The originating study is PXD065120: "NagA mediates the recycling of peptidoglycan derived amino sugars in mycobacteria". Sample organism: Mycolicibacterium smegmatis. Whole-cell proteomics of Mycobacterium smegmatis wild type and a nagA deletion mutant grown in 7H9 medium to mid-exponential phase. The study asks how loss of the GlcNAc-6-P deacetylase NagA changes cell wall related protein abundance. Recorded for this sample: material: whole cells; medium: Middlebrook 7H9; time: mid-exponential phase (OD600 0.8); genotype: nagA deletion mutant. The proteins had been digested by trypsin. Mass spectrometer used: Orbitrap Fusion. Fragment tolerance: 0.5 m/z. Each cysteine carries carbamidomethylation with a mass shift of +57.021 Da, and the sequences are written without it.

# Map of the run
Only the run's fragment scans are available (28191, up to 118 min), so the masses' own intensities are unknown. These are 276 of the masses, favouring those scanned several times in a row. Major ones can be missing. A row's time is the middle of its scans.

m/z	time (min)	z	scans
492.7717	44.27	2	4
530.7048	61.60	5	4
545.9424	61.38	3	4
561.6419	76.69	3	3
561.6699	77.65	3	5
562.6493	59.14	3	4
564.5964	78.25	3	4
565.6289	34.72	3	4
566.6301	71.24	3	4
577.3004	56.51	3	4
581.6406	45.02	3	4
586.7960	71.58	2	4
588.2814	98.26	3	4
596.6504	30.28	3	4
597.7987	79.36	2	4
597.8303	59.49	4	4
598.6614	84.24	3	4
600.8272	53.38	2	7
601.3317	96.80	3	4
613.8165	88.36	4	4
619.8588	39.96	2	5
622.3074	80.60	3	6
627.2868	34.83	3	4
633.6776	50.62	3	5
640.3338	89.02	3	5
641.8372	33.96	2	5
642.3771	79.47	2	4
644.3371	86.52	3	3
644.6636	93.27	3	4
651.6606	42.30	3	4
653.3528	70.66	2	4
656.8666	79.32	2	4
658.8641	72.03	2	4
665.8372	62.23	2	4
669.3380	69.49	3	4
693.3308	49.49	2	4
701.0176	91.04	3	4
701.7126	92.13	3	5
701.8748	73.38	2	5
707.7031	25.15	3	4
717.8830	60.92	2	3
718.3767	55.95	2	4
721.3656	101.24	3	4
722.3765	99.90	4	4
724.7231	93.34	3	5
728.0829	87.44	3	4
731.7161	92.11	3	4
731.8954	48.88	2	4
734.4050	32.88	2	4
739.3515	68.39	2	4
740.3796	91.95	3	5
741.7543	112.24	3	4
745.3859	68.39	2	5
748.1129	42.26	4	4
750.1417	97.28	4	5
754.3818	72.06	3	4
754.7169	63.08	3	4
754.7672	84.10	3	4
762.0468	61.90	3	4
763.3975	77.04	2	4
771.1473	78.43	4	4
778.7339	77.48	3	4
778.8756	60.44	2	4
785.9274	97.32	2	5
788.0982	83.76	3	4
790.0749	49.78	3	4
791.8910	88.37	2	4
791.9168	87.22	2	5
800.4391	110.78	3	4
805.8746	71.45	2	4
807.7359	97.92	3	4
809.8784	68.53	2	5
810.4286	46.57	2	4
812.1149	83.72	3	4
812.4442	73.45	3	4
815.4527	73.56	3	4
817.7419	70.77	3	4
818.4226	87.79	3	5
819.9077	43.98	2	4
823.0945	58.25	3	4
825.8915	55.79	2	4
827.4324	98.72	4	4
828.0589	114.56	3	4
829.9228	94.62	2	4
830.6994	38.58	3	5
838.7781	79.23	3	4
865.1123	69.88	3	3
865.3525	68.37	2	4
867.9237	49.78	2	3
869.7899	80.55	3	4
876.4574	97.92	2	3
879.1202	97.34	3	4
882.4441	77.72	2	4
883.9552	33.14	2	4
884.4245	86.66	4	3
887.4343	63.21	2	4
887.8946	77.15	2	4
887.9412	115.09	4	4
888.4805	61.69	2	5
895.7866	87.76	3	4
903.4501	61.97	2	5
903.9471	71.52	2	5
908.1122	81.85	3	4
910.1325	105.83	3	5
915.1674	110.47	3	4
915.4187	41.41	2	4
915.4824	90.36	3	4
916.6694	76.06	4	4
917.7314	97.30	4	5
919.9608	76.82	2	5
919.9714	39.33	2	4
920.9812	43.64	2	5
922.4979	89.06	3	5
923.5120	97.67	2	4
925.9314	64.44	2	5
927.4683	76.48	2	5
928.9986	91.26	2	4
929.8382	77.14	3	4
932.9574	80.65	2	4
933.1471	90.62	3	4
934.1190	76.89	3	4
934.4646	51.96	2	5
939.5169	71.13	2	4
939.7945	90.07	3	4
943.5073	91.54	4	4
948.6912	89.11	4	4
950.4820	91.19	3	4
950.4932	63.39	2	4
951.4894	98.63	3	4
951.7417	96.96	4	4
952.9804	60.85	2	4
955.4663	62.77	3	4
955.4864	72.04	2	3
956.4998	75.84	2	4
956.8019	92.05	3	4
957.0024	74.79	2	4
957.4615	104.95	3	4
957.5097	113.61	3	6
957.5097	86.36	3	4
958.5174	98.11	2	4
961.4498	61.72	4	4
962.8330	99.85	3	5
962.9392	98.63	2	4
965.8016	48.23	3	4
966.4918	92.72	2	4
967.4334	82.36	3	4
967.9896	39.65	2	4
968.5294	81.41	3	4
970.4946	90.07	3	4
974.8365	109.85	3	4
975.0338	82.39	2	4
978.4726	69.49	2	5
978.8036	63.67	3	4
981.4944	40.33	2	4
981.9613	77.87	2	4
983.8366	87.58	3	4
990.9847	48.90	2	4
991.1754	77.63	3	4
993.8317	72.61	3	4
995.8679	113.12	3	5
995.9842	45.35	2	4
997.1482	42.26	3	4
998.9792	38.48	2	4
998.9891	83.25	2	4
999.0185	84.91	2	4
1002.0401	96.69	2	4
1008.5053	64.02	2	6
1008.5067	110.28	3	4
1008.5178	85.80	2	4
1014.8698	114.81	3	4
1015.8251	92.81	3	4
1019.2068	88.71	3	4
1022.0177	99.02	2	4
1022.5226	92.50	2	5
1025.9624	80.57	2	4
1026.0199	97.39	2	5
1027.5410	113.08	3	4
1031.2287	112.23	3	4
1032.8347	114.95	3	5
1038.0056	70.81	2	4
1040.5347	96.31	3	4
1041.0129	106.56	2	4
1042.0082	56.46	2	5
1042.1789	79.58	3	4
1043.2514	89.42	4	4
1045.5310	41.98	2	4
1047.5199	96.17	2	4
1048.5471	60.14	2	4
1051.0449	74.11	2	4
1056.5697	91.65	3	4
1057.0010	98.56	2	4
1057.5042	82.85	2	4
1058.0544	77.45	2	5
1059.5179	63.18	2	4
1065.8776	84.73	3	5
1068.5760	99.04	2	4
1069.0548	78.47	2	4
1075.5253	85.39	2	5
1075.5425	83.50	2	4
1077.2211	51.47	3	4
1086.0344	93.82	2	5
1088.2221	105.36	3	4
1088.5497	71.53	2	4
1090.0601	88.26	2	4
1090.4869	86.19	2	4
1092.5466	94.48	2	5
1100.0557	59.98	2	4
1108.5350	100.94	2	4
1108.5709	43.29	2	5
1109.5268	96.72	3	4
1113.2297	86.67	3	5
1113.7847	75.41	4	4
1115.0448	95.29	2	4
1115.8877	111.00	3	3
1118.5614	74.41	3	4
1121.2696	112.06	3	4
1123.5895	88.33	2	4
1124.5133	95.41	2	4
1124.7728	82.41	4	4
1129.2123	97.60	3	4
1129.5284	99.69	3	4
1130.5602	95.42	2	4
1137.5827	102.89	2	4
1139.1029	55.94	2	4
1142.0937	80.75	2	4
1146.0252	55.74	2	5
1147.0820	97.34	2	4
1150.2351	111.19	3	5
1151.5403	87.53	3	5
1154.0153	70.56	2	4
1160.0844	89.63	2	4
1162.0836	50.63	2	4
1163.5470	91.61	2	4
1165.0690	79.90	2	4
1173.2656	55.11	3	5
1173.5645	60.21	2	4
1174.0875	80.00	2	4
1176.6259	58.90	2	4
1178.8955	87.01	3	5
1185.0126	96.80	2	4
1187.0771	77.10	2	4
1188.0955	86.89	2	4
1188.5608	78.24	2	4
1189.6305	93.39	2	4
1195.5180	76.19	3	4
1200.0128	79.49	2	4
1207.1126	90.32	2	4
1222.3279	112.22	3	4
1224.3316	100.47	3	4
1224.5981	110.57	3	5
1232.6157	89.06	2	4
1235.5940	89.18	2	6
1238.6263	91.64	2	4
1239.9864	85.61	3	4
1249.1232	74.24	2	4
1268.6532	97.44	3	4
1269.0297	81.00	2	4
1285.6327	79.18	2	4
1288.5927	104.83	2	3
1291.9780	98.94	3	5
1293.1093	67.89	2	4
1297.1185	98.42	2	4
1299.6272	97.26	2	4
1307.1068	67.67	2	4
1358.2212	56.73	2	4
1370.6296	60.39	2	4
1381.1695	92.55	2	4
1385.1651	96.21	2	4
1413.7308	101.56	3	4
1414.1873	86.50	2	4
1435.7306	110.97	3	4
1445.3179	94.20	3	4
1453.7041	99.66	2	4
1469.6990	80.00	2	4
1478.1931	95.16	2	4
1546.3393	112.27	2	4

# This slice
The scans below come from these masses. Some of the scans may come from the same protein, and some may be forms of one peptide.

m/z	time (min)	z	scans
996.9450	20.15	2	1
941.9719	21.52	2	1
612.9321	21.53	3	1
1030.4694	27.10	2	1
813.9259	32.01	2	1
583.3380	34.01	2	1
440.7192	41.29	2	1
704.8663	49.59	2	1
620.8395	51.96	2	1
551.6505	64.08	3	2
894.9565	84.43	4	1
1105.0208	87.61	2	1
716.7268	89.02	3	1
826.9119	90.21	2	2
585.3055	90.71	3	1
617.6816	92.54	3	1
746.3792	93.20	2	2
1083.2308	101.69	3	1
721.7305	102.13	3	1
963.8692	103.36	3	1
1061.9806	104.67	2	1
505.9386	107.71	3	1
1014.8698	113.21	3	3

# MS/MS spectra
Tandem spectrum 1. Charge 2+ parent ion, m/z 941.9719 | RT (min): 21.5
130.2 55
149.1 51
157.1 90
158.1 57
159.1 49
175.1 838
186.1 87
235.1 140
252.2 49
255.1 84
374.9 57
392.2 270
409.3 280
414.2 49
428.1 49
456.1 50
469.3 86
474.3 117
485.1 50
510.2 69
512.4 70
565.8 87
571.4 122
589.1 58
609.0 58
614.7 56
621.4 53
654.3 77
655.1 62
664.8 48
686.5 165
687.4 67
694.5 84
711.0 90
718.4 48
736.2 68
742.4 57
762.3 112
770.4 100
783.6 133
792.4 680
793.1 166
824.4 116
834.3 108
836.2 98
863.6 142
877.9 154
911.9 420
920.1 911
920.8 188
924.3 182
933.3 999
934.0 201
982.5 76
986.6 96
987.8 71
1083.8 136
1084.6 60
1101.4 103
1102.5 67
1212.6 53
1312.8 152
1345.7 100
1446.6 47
Fragment annotation: y1 +R 175.1 | y3 +PH 409.3 | y4 +T 510.2 | y8 824.4 | y9 +S 911.9 | y10 +A 982.5 | y11 +T 1083.8 | y13 +TQ 1312.8 | y15^2 +RD 792.4 | b5 571.4 | y3-NH3 392.2 | b6-H2O 654.3 | a14 1345.7 | a2 or y1-H2O 157.1 | b7-NH3 or y15-H2O^2 783.6 | parent-H2O^2 933.3
Putative IDs:
* AIDRDTQTASAGSVTPHR, probability 99%
Source protein: Polyketide synthase (pks, Q3L885)

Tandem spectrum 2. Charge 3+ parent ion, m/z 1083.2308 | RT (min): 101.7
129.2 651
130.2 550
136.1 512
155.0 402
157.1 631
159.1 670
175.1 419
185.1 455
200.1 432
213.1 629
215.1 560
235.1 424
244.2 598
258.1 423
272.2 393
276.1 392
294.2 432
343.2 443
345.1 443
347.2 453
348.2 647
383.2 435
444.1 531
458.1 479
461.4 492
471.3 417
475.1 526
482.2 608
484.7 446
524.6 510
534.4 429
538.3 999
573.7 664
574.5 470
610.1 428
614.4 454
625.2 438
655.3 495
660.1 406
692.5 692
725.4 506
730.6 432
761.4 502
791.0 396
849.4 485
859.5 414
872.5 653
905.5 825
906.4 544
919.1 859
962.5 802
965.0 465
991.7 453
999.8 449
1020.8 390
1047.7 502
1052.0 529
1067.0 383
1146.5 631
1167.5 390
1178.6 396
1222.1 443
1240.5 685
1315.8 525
Fragment annotation: y2 +FK 294.2 | y4 +ST 482.2 | y7 +ATA 725.4 | y8 +F 872.5 | y13 1315.8 | y20^2 1052.0 | y24^2 1222.1 | b2 +VL 213.1 | b5 +IHA 534.4 | b10 905.5 | b11 +G 962.5 | b12^2 +L 538.3 | b13 +A 1146.5 | y2-H2O 276.1 | a2 185.1 | b10 13C 906.4
Putative IDs:
* VLIHAASGGVGLAAIQM(+15.99)AQQSGAEVFATASTFK, probability 90%
Source protein: Polyketide synthase (pks, Q3L885)

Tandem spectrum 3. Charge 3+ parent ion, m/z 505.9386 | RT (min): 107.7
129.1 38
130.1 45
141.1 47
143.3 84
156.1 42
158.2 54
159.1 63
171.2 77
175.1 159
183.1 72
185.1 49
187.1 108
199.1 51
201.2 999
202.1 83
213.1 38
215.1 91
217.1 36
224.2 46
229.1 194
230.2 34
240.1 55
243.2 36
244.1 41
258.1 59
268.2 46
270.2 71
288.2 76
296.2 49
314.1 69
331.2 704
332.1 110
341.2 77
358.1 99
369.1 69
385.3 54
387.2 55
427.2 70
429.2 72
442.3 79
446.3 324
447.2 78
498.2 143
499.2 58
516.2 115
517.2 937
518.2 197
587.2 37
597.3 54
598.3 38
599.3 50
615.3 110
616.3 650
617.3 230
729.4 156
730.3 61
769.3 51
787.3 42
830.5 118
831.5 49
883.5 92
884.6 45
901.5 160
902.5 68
Fragment annotation: y1 +R 175.1 | y3 +GV 331.2 | y4 +D 446.3 | y5 +A 517.2 | y6 +V 616.3 | y7 +L 729.4 | y8 +T 830.5 | y9 +A 901.5 | b2 +DL 229.1 | b3 +E 358.1 | b5 +SA 516.2 | b6 +V 615.3 | b8 +AT 787.3 | y4-NH3 429.2 | y6-NH3 599.3 | y9-H2O 883.5 | b4-H2O 427.2 | b5-H2O 498.2 | b6-H2O 597.3 | b8-H2O 769.3 | a2 201.2 | y4 13C 447.2 | b5-H2O 13C 499.2 | y5 13C 518.2 | y6 13C 617.3 | y7 13C 730.3 | y8 13C 831.5 | y9-H2O 13C 884.6 | y9 13C 902.5
Putative IDs:
* DLESAVATLVADGVR, probability 99%
Source protein: Polyketide synthase (pks, Q3L885)

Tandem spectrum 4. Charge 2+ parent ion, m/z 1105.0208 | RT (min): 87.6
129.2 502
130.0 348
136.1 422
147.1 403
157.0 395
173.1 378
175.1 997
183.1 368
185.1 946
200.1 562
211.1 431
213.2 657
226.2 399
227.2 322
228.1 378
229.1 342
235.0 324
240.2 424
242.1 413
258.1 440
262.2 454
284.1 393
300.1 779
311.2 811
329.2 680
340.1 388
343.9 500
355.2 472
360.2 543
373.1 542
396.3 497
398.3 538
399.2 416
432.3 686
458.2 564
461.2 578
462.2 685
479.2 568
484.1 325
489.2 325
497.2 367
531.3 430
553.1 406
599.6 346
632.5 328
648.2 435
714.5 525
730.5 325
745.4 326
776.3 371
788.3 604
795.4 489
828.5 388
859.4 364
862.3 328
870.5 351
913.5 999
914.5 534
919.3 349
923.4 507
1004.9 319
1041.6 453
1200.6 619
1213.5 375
Fragment annotation: y1 +R 175.1 | y2 +S 262.2 | y4 +AE 462.2 | y6 +AD 648.2 | y7 +M(+15.99) 795.4 | y9 +AG 923.4 | b2 +GV 157.0 | b3 +T 258.1 | b4 +A 329.2 | b3-H2O 240.2 | b4-H2O 311.2 | a2 129.2
Putative IDs:
* GVTAVSVNFGPWAAGM(+15.99)ADAESR, probability 90%
Source protein: Polyketide synthase (pks, Q3L885)

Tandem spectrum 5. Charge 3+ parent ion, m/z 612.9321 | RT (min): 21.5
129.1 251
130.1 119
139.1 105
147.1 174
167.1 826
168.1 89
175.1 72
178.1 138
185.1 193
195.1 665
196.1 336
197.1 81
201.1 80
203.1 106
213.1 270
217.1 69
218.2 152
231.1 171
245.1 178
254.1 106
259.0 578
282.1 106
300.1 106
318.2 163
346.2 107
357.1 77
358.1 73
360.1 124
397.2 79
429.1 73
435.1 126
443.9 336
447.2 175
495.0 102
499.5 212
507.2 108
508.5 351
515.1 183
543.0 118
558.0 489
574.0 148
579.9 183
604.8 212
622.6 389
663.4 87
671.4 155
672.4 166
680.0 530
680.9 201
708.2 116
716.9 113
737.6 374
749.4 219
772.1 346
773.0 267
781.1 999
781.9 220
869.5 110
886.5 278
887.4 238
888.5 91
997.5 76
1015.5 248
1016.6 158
Fragment annotation: y1 +K 147.1 | y2 +A 218.2 | y6 749.4 | y7 +H 886.5 | y7^2 443.9 | y8 +E 1015.5 | y8^2 508.5 | y9^2 +V 558.0 | y10^2 +E 622.6 | y12^2 +DD 737.6 | y13^2 +S 781.1 | y1-H2O 129.1 | y2-NH3 201.1 | y8-H2O 997.5 | b2-H2O 259.0 | b3-H2O 346.2 | y11^2 or b11^2 680.0 | y8 13C 1016.6
Putative IDs:
* EM(+15.99)SDDEVEHNRFNAK, probability 99%
Source protein: Siderophore binding protein (MSMEG_5191, A0R2Q0)

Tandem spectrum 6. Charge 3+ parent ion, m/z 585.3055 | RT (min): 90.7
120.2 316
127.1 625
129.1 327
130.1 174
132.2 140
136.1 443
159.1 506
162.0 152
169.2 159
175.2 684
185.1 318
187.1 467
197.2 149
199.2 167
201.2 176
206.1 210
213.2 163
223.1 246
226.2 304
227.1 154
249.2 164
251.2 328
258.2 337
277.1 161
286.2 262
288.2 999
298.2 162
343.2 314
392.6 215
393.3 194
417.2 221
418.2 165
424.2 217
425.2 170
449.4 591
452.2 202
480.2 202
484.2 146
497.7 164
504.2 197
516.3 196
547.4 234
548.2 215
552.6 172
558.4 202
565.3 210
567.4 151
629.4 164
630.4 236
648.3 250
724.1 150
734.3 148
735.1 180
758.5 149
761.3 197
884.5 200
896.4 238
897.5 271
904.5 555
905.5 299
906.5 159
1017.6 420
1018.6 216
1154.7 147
Fragment annotation: y1 +R 175.2 | y2 +L 288.2 | y4 +TD 504.2 | y8 904.5 | y9 +L 1017.6 | y10 +H 1154.7 | y13^2 +GAW 735.1 | y14^3 +W 552.6 | b2 +VW 286.2 | b3 +G 343.2 | a2 258.2 | imm. W 159.1 | y8 13C 905.5 | y9 13C 1018.6
Putative IDs:
* VWGAWHLSEALTDLR, probability 99%
Source protein: Polyketide synthase (pks, Q3L885)

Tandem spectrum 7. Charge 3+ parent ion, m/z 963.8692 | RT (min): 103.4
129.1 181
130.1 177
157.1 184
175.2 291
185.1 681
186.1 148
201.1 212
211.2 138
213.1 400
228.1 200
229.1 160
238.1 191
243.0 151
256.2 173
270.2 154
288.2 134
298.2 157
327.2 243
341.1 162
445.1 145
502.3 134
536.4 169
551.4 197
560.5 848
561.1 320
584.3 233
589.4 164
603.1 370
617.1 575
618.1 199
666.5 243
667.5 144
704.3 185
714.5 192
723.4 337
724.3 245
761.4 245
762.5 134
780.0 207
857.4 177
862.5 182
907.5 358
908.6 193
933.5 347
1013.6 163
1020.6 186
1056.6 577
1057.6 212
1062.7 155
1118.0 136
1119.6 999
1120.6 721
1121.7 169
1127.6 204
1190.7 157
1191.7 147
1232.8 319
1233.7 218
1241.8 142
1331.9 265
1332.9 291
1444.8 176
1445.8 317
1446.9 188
Fragment annotation: y4 502.3 | y5 +S 589.4 | y6 +D 704.3 | y7 +G 761.4 | y8 +T 862.5 | y9 +A 933.5 | y12 +AGE 1190.7 | y15 +PSA 1445.8 | y16^2 +L 780.0 | y21^2 1056.6 | b2 +VL 213.1 | b3 +G 270.2 | b6 +SAR 584.3 | b12 1232.8 | b12^2 617.1 | b13 +V 1331.9 | b14 +L 1444.8 | y1-H2O 129.1 | a2 185.1 | b11^2 or y11^2 560.5 | b13^2 or y14-NH3^2 666.5 | y15^2 or b14^2 723.4 | b11 or y11 1119.6 | y7 13C 762.5 | y12 13C 1191.7 | b12 13C 1233.7 | y15 13C 1446.9
Putative IDs:
* VLGSARPPILDLVLPSAAGEATGDSELLK, probability 98%
Source protein: Polyketide synthase (pks, Q3L885)

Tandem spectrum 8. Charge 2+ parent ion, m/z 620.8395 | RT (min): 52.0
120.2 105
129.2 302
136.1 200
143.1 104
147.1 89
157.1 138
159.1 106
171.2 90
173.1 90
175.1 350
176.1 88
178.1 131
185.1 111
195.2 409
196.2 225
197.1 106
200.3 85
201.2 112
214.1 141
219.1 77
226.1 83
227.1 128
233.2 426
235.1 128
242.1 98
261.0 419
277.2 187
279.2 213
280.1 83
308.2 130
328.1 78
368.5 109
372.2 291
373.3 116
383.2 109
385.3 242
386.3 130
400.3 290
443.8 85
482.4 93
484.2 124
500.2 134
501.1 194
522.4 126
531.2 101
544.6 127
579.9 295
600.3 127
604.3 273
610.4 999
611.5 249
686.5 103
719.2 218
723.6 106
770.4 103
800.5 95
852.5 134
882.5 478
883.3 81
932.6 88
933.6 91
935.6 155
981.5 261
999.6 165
Fragment annotation: y1 +R 175.1 | y3 +PQ 400.3 | y5 +PI 610.4 | y6 +I 723.6 | y7 +E 852.5 | y8 +M(+15.99) 999.6 | b2 +QL 242.1 | y1-H2O 157.1 | y3-NH3 383.2 | y8-H2O 981.5 | b3-NH3 372.2 | b4-NH3 501.1 | a2 214.1 | y5 13C 611.5
Putative IDs:
* QLM(+15.99)EIPIPQR, probability 99%
Source protein: Polyketide synthase (pks, Q3L885)

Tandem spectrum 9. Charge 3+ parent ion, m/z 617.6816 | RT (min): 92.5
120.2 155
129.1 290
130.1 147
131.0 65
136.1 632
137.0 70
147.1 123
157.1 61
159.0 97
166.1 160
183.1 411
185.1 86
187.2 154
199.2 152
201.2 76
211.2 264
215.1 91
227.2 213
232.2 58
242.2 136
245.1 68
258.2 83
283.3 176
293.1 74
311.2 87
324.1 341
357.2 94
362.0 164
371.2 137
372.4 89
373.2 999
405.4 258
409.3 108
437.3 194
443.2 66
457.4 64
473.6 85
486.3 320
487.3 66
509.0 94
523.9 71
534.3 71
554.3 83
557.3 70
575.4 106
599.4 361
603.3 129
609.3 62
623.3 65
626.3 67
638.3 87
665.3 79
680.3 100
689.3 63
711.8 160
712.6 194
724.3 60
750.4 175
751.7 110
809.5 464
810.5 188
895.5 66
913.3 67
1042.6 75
Fragment annotation: y1 +K 147.1 | y3 +PE 373.2 | y3^2 187.2 | y4 +L 486.3 | y5 +I 599.4 | y6 +I 712.6 | y7 +P 809.5 | y7^2 405.4 | b2 +LK 242.2 | b3 +D 357.2 | b5 +VF 603.3 | b6 +F 750.4 | b7^2 +Y 457.4 | b8 +E 1042.6 | y1-H2O 129.1 | y2-H2O 258.2 | b7-H2O 895.5 | a5 575.4 | imm. F 120.2 | imm. Y 136.1 | y4 13C 487.3 | y7 13C 810.5
Putative IDs:
* LKDVFFYEPIILPEK, probability 99%
Source protein: Polyketide synthase (pks, Q3L885)

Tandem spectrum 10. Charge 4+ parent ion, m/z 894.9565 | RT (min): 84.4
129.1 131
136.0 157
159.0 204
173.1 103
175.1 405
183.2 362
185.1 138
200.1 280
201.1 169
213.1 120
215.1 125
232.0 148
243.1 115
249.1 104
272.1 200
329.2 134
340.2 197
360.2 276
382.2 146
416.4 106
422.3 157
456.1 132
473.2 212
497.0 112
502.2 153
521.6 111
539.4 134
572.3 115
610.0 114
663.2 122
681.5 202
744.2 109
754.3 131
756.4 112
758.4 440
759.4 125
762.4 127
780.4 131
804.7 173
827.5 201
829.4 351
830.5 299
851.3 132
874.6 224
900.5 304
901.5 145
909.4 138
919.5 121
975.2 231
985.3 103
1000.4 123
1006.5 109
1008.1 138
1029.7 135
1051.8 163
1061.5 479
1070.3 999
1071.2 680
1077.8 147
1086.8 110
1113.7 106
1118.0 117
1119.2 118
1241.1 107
Fragment annotation: y1 +R 175.1 | y2 +G 232.0 | y4 +GA 360.2 | y5 +L 473.2 | y6 +V 572.3 | y8 +GE 758.4 | y9 +A 829.4 | y10 +A 900.5 | y21^2 985.3 | b2 +AG 129.1 | b7 681.5 | b8 +V 780.4 | b10 +GY 1000.4 | b11 +L 1113.7 | b15^2 754.3 | b22^2 1070.3 | y2-NH3 215.1 | b8-H2O 762.4 | b20-H2O^2 975.2 | b22-H2O^2 or b22-NH3^2 1061.5 | imm. Y 136.0 | y8 13C 759.4 | y10 13C 901.5
Putative IDs:
* AGLRPADVGYLEAHGTGTSLGDPIEAQAAGEVLGAGR, probability 90%
Source protein: Polyketide synthase (pks, Q3L885)

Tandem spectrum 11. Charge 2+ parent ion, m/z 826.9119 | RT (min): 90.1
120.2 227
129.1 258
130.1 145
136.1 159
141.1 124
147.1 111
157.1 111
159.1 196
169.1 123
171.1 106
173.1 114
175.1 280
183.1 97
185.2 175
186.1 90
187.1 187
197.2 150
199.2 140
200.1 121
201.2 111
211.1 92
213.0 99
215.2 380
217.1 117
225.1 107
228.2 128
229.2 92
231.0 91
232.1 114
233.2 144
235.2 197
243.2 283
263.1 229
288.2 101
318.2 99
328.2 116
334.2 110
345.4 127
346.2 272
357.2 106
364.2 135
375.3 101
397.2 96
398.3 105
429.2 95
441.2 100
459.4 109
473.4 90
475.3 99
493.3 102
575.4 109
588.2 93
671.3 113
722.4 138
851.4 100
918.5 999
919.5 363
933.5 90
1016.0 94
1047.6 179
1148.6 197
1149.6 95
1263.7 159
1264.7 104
Fragment annotation: y1 +R 175.1 | y3 +TV 375.3 | y5 +AE 575.4 | y6 +F 722.4 | y8 +PV 918.5 | y9 +E 1047.6 | y10 +T 1148.6 | y11 +D 1263.7 | b2 +EL 243.2 | y1-H2O 157.1 | y3-H2O 357.2 | b2-H2O 225.1 | b5-H2O 588.2 | a2 215.2 | imm. F 120.2 | y8 13C 919.5 | y11 13C 1264.7
Putative IDs:
* ELFDTEPVFAETVR, probability 99%
Source protein: Polyketide synthase (pks, Q3L885)

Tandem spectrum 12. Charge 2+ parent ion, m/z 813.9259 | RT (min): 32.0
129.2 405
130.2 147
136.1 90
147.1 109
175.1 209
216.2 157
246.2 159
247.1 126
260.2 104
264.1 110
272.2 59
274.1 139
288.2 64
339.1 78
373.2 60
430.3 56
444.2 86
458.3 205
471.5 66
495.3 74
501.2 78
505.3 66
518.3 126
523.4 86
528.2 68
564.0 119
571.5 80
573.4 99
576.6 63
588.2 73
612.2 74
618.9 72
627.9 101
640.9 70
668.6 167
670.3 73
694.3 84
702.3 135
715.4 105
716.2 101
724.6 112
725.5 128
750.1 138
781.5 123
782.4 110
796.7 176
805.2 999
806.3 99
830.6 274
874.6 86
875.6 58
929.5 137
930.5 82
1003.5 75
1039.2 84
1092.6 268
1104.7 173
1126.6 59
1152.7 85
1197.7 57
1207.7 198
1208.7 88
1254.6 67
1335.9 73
Fragment annotation: y1 +K 147.1 | y2 +I 260.2 | y3 +L 373.2 | y4 +G 430.3 | y5 +A 501.2 | y10 874.6 | y11 +E 1003.5 | y12 +T 1104.7 | b2 +TN 216.2 | b5 +IGH 523.4 | b12 1126.6 | b12^2 564.0 | b13 +A 1197.7 | b14 +G 1254.6 | b14^2 627.9 | y1-H2O 129.2 | y14-H2O^2 640.9 | b5-H2O 505.3 | a5 495.3 | a7 725.5 | parent-H2O^2 805.2 | y10 13C 875.6
Putative IDs:
* TNIGHTESASGAAGLIK, probability 99%
Source protein: Polyketide synthase (pks, Q3L885)

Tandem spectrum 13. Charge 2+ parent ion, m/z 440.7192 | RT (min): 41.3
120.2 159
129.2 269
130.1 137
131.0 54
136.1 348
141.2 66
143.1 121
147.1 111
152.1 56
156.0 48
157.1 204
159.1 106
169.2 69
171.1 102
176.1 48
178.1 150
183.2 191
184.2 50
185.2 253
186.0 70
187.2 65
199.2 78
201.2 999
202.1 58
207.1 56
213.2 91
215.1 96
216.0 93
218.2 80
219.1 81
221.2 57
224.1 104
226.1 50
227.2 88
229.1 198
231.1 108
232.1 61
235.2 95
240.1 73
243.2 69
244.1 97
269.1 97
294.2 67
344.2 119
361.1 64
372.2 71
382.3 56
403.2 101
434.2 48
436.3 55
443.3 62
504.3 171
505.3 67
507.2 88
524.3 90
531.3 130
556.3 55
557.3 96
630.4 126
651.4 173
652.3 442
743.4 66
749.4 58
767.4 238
Fragment annotation: y2 +WR 361.1 | y3 +Y 524.3 | y5 +GA 652.3 | y6 +D 767.4 | b2 +LD 229.1 | y1-H2O 157.1 | y2-NH3 344.2 | y3-NH3 507.2 | y6-H2O 749.4 | a2 201.2 | imm. Y 136.1 | imm. W 159.1
Putative IDs:
* LDGAYWR, probability 85%
Source protein: Polyketide synthase (pks, Q3L885)

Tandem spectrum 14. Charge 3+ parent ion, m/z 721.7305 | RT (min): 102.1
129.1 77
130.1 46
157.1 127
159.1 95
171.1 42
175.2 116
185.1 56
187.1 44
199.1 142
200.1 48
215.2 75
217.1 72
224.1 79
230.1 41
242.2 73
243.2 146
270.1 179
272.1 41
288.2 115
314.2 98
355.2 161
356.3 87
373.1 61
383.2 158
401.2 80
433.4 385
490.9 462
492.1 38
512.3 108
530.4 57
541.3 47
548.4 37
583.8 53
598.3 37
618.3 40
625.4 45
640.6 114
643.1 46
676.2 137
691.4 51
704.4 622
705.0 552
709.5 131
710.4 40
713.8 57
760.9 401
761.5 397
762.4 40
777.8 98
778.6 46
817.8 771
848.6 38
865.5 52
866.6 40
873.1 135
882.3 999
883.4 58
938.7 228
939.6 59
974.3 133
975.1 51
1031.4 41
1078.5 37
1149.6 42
Fragment annotation: y1 +R 175.2 | y5 541.3 | y7 +PA 709.5 | y7^2 355.2 | y8 +R 865.5 | y8^2 433.4 | y10^2 +DD 548.4 | y12^2 +LA 640.6 | y13^2 +A 676.2 | y14^2 +G 704.4 | y15^2 +L 760.9 | y16^2 +L 817.8 | y17^2 +E 882.3 | y18^2 +I 938.7 | y19^2 +A 974.3 | b2 +ES 217.1 | b3 +A 288.2 | b4 +I 401.2 | b5 +E 530.4 | y1-H2O 157.1 | y7-H2O 691.4 | y8-NH3 848.6 | y11-NH3 1149.6 | y17-H2O^2 873.1 | b2-H2O 199.1 | b3-H2O 270.1 | b4-H2O 383.2 | b5-H2O 512.3 | b6-H2O 625.4 | y7 13C 710.4
Putative IDs:
* ESAIELLGALADDRPAPGLVR, probability 99%
Source protein: Polyketide synthase (pks, Q3L885)

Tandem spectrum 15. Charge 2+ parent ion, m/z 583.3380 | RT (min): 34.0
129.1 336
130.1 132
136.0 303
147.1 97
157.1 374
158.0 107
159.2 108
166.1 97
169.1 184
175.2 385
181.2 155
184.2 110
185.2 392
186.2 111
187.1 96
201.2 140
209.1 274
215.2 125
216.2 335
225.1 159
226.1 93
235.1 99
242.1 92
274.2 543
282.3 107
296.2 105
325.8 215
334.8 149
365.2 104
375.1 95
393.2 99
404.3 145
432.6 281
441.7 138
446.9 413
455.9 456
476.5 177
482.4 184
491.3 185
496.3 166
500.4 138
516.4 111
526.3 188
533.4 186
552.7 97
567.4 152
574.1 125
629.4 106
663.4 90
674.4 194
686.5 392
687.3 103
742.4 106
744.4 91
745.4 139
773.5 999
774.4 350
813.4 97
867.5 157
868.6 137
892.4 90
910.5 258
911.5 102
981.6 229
Fragment annotation: y1 +R 175.2 | y2 +V 274.2 | y4 +LE 516.4 | y5 +I 629.4 | y6 +G 686.5 | y7 +S 773.5 | y8 +H 910.5 | y8^2 455.9 | y9 +A 981.6 | y9^2 491.3 | b2 +AL 185.2 | b4 +AH 393.2 | b9 892.4 | b8-H2O 745.4 | a2 157.1 | a4 365.2 | b9^2 or y8-H2O^2 446.9 | y6 13C 687.3 | y7 13C 774.4 | y8 13C 911.5
Putative IDs:
* ALAHSGILEVR, probability 99%
Source protein: GntR family transcriptional regulator (MSMEI_2725, I7FKA9)

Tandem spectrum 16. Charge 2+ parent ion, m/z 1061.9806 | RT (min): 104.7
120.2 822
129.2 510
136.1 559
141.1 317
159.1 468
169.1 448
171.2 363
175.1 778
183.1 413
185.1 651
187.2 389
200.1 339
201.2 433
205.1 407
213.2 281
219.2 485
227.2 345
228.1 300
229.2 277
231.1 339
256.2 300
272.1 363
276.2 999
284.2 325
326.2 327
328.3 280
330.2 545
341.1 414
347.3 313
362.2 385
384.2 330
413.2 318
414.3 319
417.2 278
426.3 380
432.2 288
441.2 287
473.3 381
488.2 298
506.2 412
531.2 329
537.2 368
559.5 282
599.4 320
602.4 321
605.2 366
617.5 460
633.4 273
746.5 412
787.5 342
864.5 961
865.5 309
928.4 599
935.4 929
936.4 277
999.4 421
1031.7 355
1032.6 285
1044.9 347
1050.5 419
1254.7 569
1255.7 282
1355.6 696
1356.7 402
Fragment annotation: y1 +R 175.1 | y5 537.2 | y8 +PFF 928.4 | y9 +A 999.4 | b3 +AGF 276.2 | b6 +VDD 605.2 | imm. F 120.2
Putative IDs:
* AGFVDDVTGFDAPFFGM(+15.99)SAR, probability 90%
Source protein: Polyketide synthase (pks, Q3L885)

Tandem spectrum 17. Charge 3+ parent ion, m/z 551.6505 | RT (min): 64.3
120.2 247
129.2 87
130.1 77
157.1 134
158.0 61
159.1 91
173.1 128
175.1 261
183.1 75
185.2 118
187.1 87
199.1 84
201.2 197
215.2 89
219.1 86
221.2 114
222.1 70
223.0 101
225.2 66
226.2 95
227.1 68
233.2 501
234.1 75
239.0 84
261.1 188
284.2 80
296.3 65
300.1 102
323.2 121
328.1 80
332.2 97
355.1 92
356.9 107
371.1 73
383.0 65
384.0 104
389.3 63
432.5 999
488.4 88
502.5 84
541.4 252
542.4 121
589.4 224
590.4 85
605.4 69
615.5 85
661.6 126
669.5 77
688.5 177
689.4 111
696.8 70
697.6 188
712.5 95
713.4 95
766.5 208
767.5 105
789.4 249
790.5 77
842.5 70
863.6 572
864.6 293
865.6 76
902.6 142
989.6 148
Fragment annotation: y1 +R 175.1 | y5 541.4 | y6 +K 669.5 | y7 +P 766.5 | y7^2 384.0 | y8 +P 863.6 | y8^2 432.5 | y12^2 661.6 | y13^2 +A 696.8 | b2 +LF 261.1 | b3 +A 332.2 | y1-H2O 157.1 | a2 233.2 | imm. F 120.2 | y7 13C 767.5 | y8 13C 864.6
Putative IDs:
* LFALDTEPPKPGLVR, probability 99%
Source protein: Allophanate hydrolase (atzF, A0QUF4)

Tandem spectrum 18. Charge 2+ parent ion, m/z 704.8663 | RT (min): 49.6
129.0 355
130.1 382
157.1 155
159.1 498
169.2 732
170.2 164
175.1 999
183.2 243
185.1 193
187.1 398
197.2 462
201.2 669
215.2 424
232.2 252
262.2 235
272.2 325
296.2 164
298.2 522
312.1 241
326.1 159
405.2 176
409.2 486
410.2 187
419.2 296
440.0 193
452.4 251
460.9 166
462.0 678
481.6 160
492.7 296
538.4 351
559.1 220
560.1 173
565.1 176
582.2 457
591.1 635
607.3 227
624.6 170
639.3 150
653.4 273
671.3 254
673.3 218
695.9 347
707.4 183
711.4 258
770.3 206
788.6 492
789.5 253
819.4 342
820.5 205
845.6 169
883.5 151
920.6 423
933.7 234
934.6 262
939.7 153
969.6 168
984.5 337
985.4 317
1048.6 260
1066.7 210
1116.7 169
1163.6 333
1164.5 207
Fragment annotation: y1 +R 175.1 | y2 +P 272.2 | y3 +H 409.2 | y5 +M(+15.99)D 671.3 | y6 +V 770.3 | y7 +L 883.5 | y8 +T 984.5 | y8^2 492.7 | y10^2 +PV 591.1 | b3 +DIP 326.1 | b6 +VTL 639.3 | y1-H2O 157.1 | a2 201.2 | a3 298.2 | parent-H2O^2 695.9 | y3 13C 410.2
Putative IDs:
* DIPVTLVM(+15.99)DHPR, probability 99%
Source protein: Polyketide synthase (pks, Q3L885)

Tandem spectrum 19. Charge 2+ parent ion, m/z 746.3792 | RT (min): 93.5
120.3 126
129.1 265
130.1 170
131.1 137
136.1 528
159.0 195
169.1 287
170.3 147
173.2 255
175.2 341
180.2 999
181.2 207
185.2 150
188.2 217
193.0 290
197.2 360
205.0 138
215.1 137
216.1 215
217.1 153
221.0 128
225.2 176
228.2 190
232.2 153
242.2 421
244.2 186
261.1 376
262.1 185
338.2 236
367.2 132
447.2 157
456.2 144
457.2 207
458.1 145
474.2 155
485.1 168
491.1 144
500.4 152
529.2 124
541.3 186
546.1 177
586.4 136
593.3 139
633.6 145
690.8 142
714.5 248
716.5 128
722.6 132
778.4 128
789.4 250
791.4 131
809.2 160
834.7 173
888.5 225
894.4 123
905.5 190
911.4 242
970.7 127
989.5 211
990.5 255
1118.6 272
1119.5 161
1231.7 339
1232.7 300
Fragment annotation: y1 +R 175.2 | y4 +GLE 474.2 | y6 +WE 789.4 | y7 +V 888.5 | y8 +T 989.5 | y9 +E 1118.6 | y10 +L 1231.7 | b2 +LM(+15.99) 261.1 | a8 990.5 | b5-H2O or y5-NH3 586.4 | imm. W 159.0 | y9 13C 1119.5 | y10 13C 1232.7
Putative IDs:
* LM(+15.99)LETVWEGLER, probability 99%
Source protein: Polyketide synthase (pks, Q3L885)

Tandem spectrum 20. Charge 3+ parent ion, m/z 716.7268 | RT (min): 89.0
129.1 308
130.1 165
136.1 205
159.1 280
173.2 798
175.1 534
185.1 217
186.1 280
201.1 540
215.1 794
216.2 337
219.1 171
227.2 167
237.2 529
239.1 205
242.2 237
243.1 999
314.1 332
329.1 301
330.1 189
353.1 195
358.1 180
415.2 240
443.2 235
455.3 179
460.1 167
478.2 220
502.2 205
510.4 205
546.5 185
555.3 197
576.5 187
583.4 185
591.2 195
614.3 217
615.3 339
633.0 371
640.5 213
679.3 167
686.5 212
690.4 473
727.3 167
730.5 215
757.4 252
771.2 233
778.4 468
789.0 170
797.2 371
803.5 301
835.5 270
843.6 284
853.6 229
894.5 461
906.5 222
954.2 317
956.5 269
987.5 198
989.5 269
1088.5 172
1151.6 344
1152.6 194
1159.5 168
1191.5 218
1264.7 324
Fragment annotation: y6 615.3 | y7 +A 686.5 | y8 +A 757.4 | y9 +H 894.5 | y12 +SAV 1151.6 | y12^2 576.5 | y13 +L 1264.7 | y13^2 633.0 | y14^3 +L 460.1 | y16^2 +TN 797.2 | y17^2 +I 853.6 | y20^3 +EAE 679.3 | b2 +LE 243.1 | b3 +A 314.1 | b4 +E 443.2 | b7 +ITN 771.2 | y1-H2O 129.1 | a2 215.1 | a4 415.2 | y12 13C 1152.6
Putative IDs:
* LEAEITNLLSAVHAAQGPSVK, probability 99%
Source protein: Polyketide synthase (pks, Q3L885)

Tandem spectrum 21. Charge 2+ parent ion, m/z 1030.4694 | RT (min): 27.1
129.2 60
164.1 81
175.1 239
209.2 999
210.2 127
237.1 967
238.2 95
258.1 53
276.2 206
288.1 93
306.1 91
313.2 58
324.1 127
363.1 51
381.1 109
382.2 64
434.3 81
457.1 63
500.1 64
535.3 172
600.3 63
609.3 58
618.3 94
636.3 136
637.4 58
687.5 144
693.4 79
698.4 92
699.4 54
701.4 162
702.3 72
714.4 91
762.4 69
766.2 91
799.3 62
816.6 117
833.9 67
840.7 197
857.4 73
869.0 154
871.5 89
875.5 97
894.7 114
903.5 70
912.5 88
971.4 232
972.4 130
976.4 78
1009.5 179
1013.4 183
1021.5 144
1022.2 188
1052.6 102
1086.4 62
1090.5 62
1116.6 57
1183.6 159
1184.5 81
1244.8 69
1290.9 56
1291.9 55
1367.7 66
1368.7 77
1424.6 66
Fragment annotation: y1 +R 175.1 | y4 +SGD 434.3 | y6 +YT 698.4 | y7 +T 799.3 | y9 +TA 971.4 | y10 +D 1086.4 | y11 +P 1183.6 | y13 +PS 1367.7 | y14 +G 1424.6 | y18^2 869.0 | y19^2 +S 912.5 | b2 +HV 237.1 | b3 +S 324.1 | b4 +G 381.1 | b7 +PGT 636.3 | b8 +G 693.4 | b18^2 857.4 | y19-H2O^2 903.5 | b3-H2O 306.1 | b4-H2O 363.1 | b7-H2O 618.3 | a2 209.2 | a9 762.4 | y5 or b6 535.3 | parent-H2O^2 1021.5 | b7 13C 637.4 | y6 13C 699.4 | y9 13C 972.4 | y11 13C 1184.5
Putative IDs:
* HVSGPGTGPSPDTATYTSGDR, probability 99%
Source protein: Large-conductance mechanosensitive channel (mscL, I7G7T0)

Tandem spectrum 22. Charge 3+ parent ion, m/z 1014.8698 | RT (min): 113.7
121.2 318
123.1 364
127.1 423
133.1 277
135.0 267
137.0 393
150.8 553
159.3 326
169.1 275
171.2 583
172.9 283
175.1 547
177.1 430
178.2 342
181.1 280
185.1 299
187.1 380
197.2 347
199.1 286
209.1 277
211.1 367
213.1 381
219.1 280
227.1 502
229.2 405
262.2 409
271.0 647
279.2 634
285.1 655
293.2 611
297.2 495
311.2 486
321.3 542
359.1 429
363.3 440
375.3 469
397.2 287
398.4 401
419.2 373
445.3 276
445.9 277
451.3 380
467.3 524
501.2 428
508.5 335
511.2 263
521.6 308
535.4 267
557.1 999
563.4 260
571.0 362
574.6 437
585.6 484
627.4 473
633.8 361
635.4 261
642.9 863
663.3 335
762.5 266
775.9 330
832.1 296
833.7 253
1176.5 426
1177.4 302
Fragment annotation: no ion series assigned
Putative IDs: unknown

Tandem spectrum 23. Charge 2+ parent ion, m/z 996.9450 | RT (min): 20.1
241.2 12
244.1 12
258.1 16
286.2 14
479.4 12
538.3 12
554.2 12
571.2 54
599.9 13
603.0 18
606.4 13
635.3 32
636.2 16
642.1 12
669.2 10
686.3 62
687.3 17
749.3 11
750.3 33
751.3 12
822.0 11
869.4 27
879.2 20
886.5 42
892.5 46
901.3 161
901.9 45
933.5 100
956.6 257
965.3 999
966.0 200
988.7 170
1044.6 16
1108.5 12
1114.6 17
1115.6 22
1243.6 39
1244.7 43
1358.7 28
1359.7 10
Fragment annotation: y7 886.5 | y10 +EVE 1243.6 | b6 750.3 | b7 +E 879.2 | b10 +VEH 1244.7 | y7-NH3 869.4 | b6 13C 751.3
Putative IDs:
* REM(+15.99)SDDEVEHNRFNAK, probability 90%
Source protein: Siderophore binding protein (MSMEG_5191, A0R2Q0)

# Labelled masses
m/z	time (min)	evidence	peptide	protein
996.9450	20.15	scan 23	REM(+15.99)SDDEVEHNRFNAK	Siderophore binding protein (A0R2Q0)
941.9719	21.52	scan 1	AIDRDTQTASAGSVTPHR	pks
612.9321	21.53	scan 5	EM(+15.99)SDDEVEHNRFNAK	Siderophore binding protein (A0R2Q0)
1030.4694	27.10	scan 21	HVSGPGTGPSPDTATYTSGDR	mscL
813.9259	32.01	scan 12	TNIGHTESASGAAGLIK	pks
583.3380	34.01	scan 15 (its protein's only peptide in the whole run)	ALAHSGILEVR	GntR family transcriptional regulator (I7FKA9) (rests on one peptide)
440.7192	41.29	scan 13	LDGAYWR	pks
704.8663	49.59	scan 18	DIPVTLVM(+15.99)DHPR	pks
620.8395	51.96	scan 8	QLM(+15.99)EIPIPQR	pks
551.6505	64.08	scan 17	LFALDTEPPKPGLVR	atzF
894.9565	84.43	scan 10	AGLRPADVGYLEAHGTGTSLGDPIEAQAAGEVLGAGR	pks
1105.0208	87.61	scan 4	GVTAVSVNFGPWAAGM(+15.99)ADAESR	pks
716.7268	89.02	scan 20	LEAEITNLLSAVHAAQGPSVK	pks
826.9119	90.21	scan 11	ELFDTEPVFAETVR	pks
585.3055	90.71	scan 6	VWGAWHLSEALTDLR	pks
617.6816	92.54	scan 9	LKDVFFYEPIILPEK	pks
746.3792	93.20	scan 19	LM(+15.99)LETVWEGLER	pks
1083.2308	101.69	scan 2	VLIHAASGGVGLAAIQM(+15.99)AQQSGAEVFATASTFK	pks
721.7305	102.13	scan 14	ESAIELLGALADDRPAPGLVR	pks
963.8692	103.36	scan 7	VLGSARPPILDLVLPSAAGEATGDSELLK	pks
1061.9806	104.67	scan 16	AGFVDDVTGFDAPFFGM(+15.99)SAR	pks
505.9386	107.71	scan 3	DLESAVATLVADGVR	pks
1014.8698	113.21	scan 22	unknown	-

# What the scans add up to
- Scans 1, 2, 3, 4, 6, 7, 8, 9, 10, 11, 12, 13, 14, 16, 18, 19 and 20: 17 peptides of Polyketide synthase (pks, Q3L885). These scans cover residues 72-91, 306-342, 514-534, 560-573, 716-730, 783-789, 899-916, 1295-1309, 1351-1372, 1516-1527, 1650-1661, 1902-1918, 2518-2532, 2848-2868, 3106-3138 and 3528-3566 of its 3652 residues.
- Scans 5 and 23: 2 peptides of Siderophore binding protein (MSMEG_5191, A0R2Q0). These scans cover residues 145-160 of its 173 residues.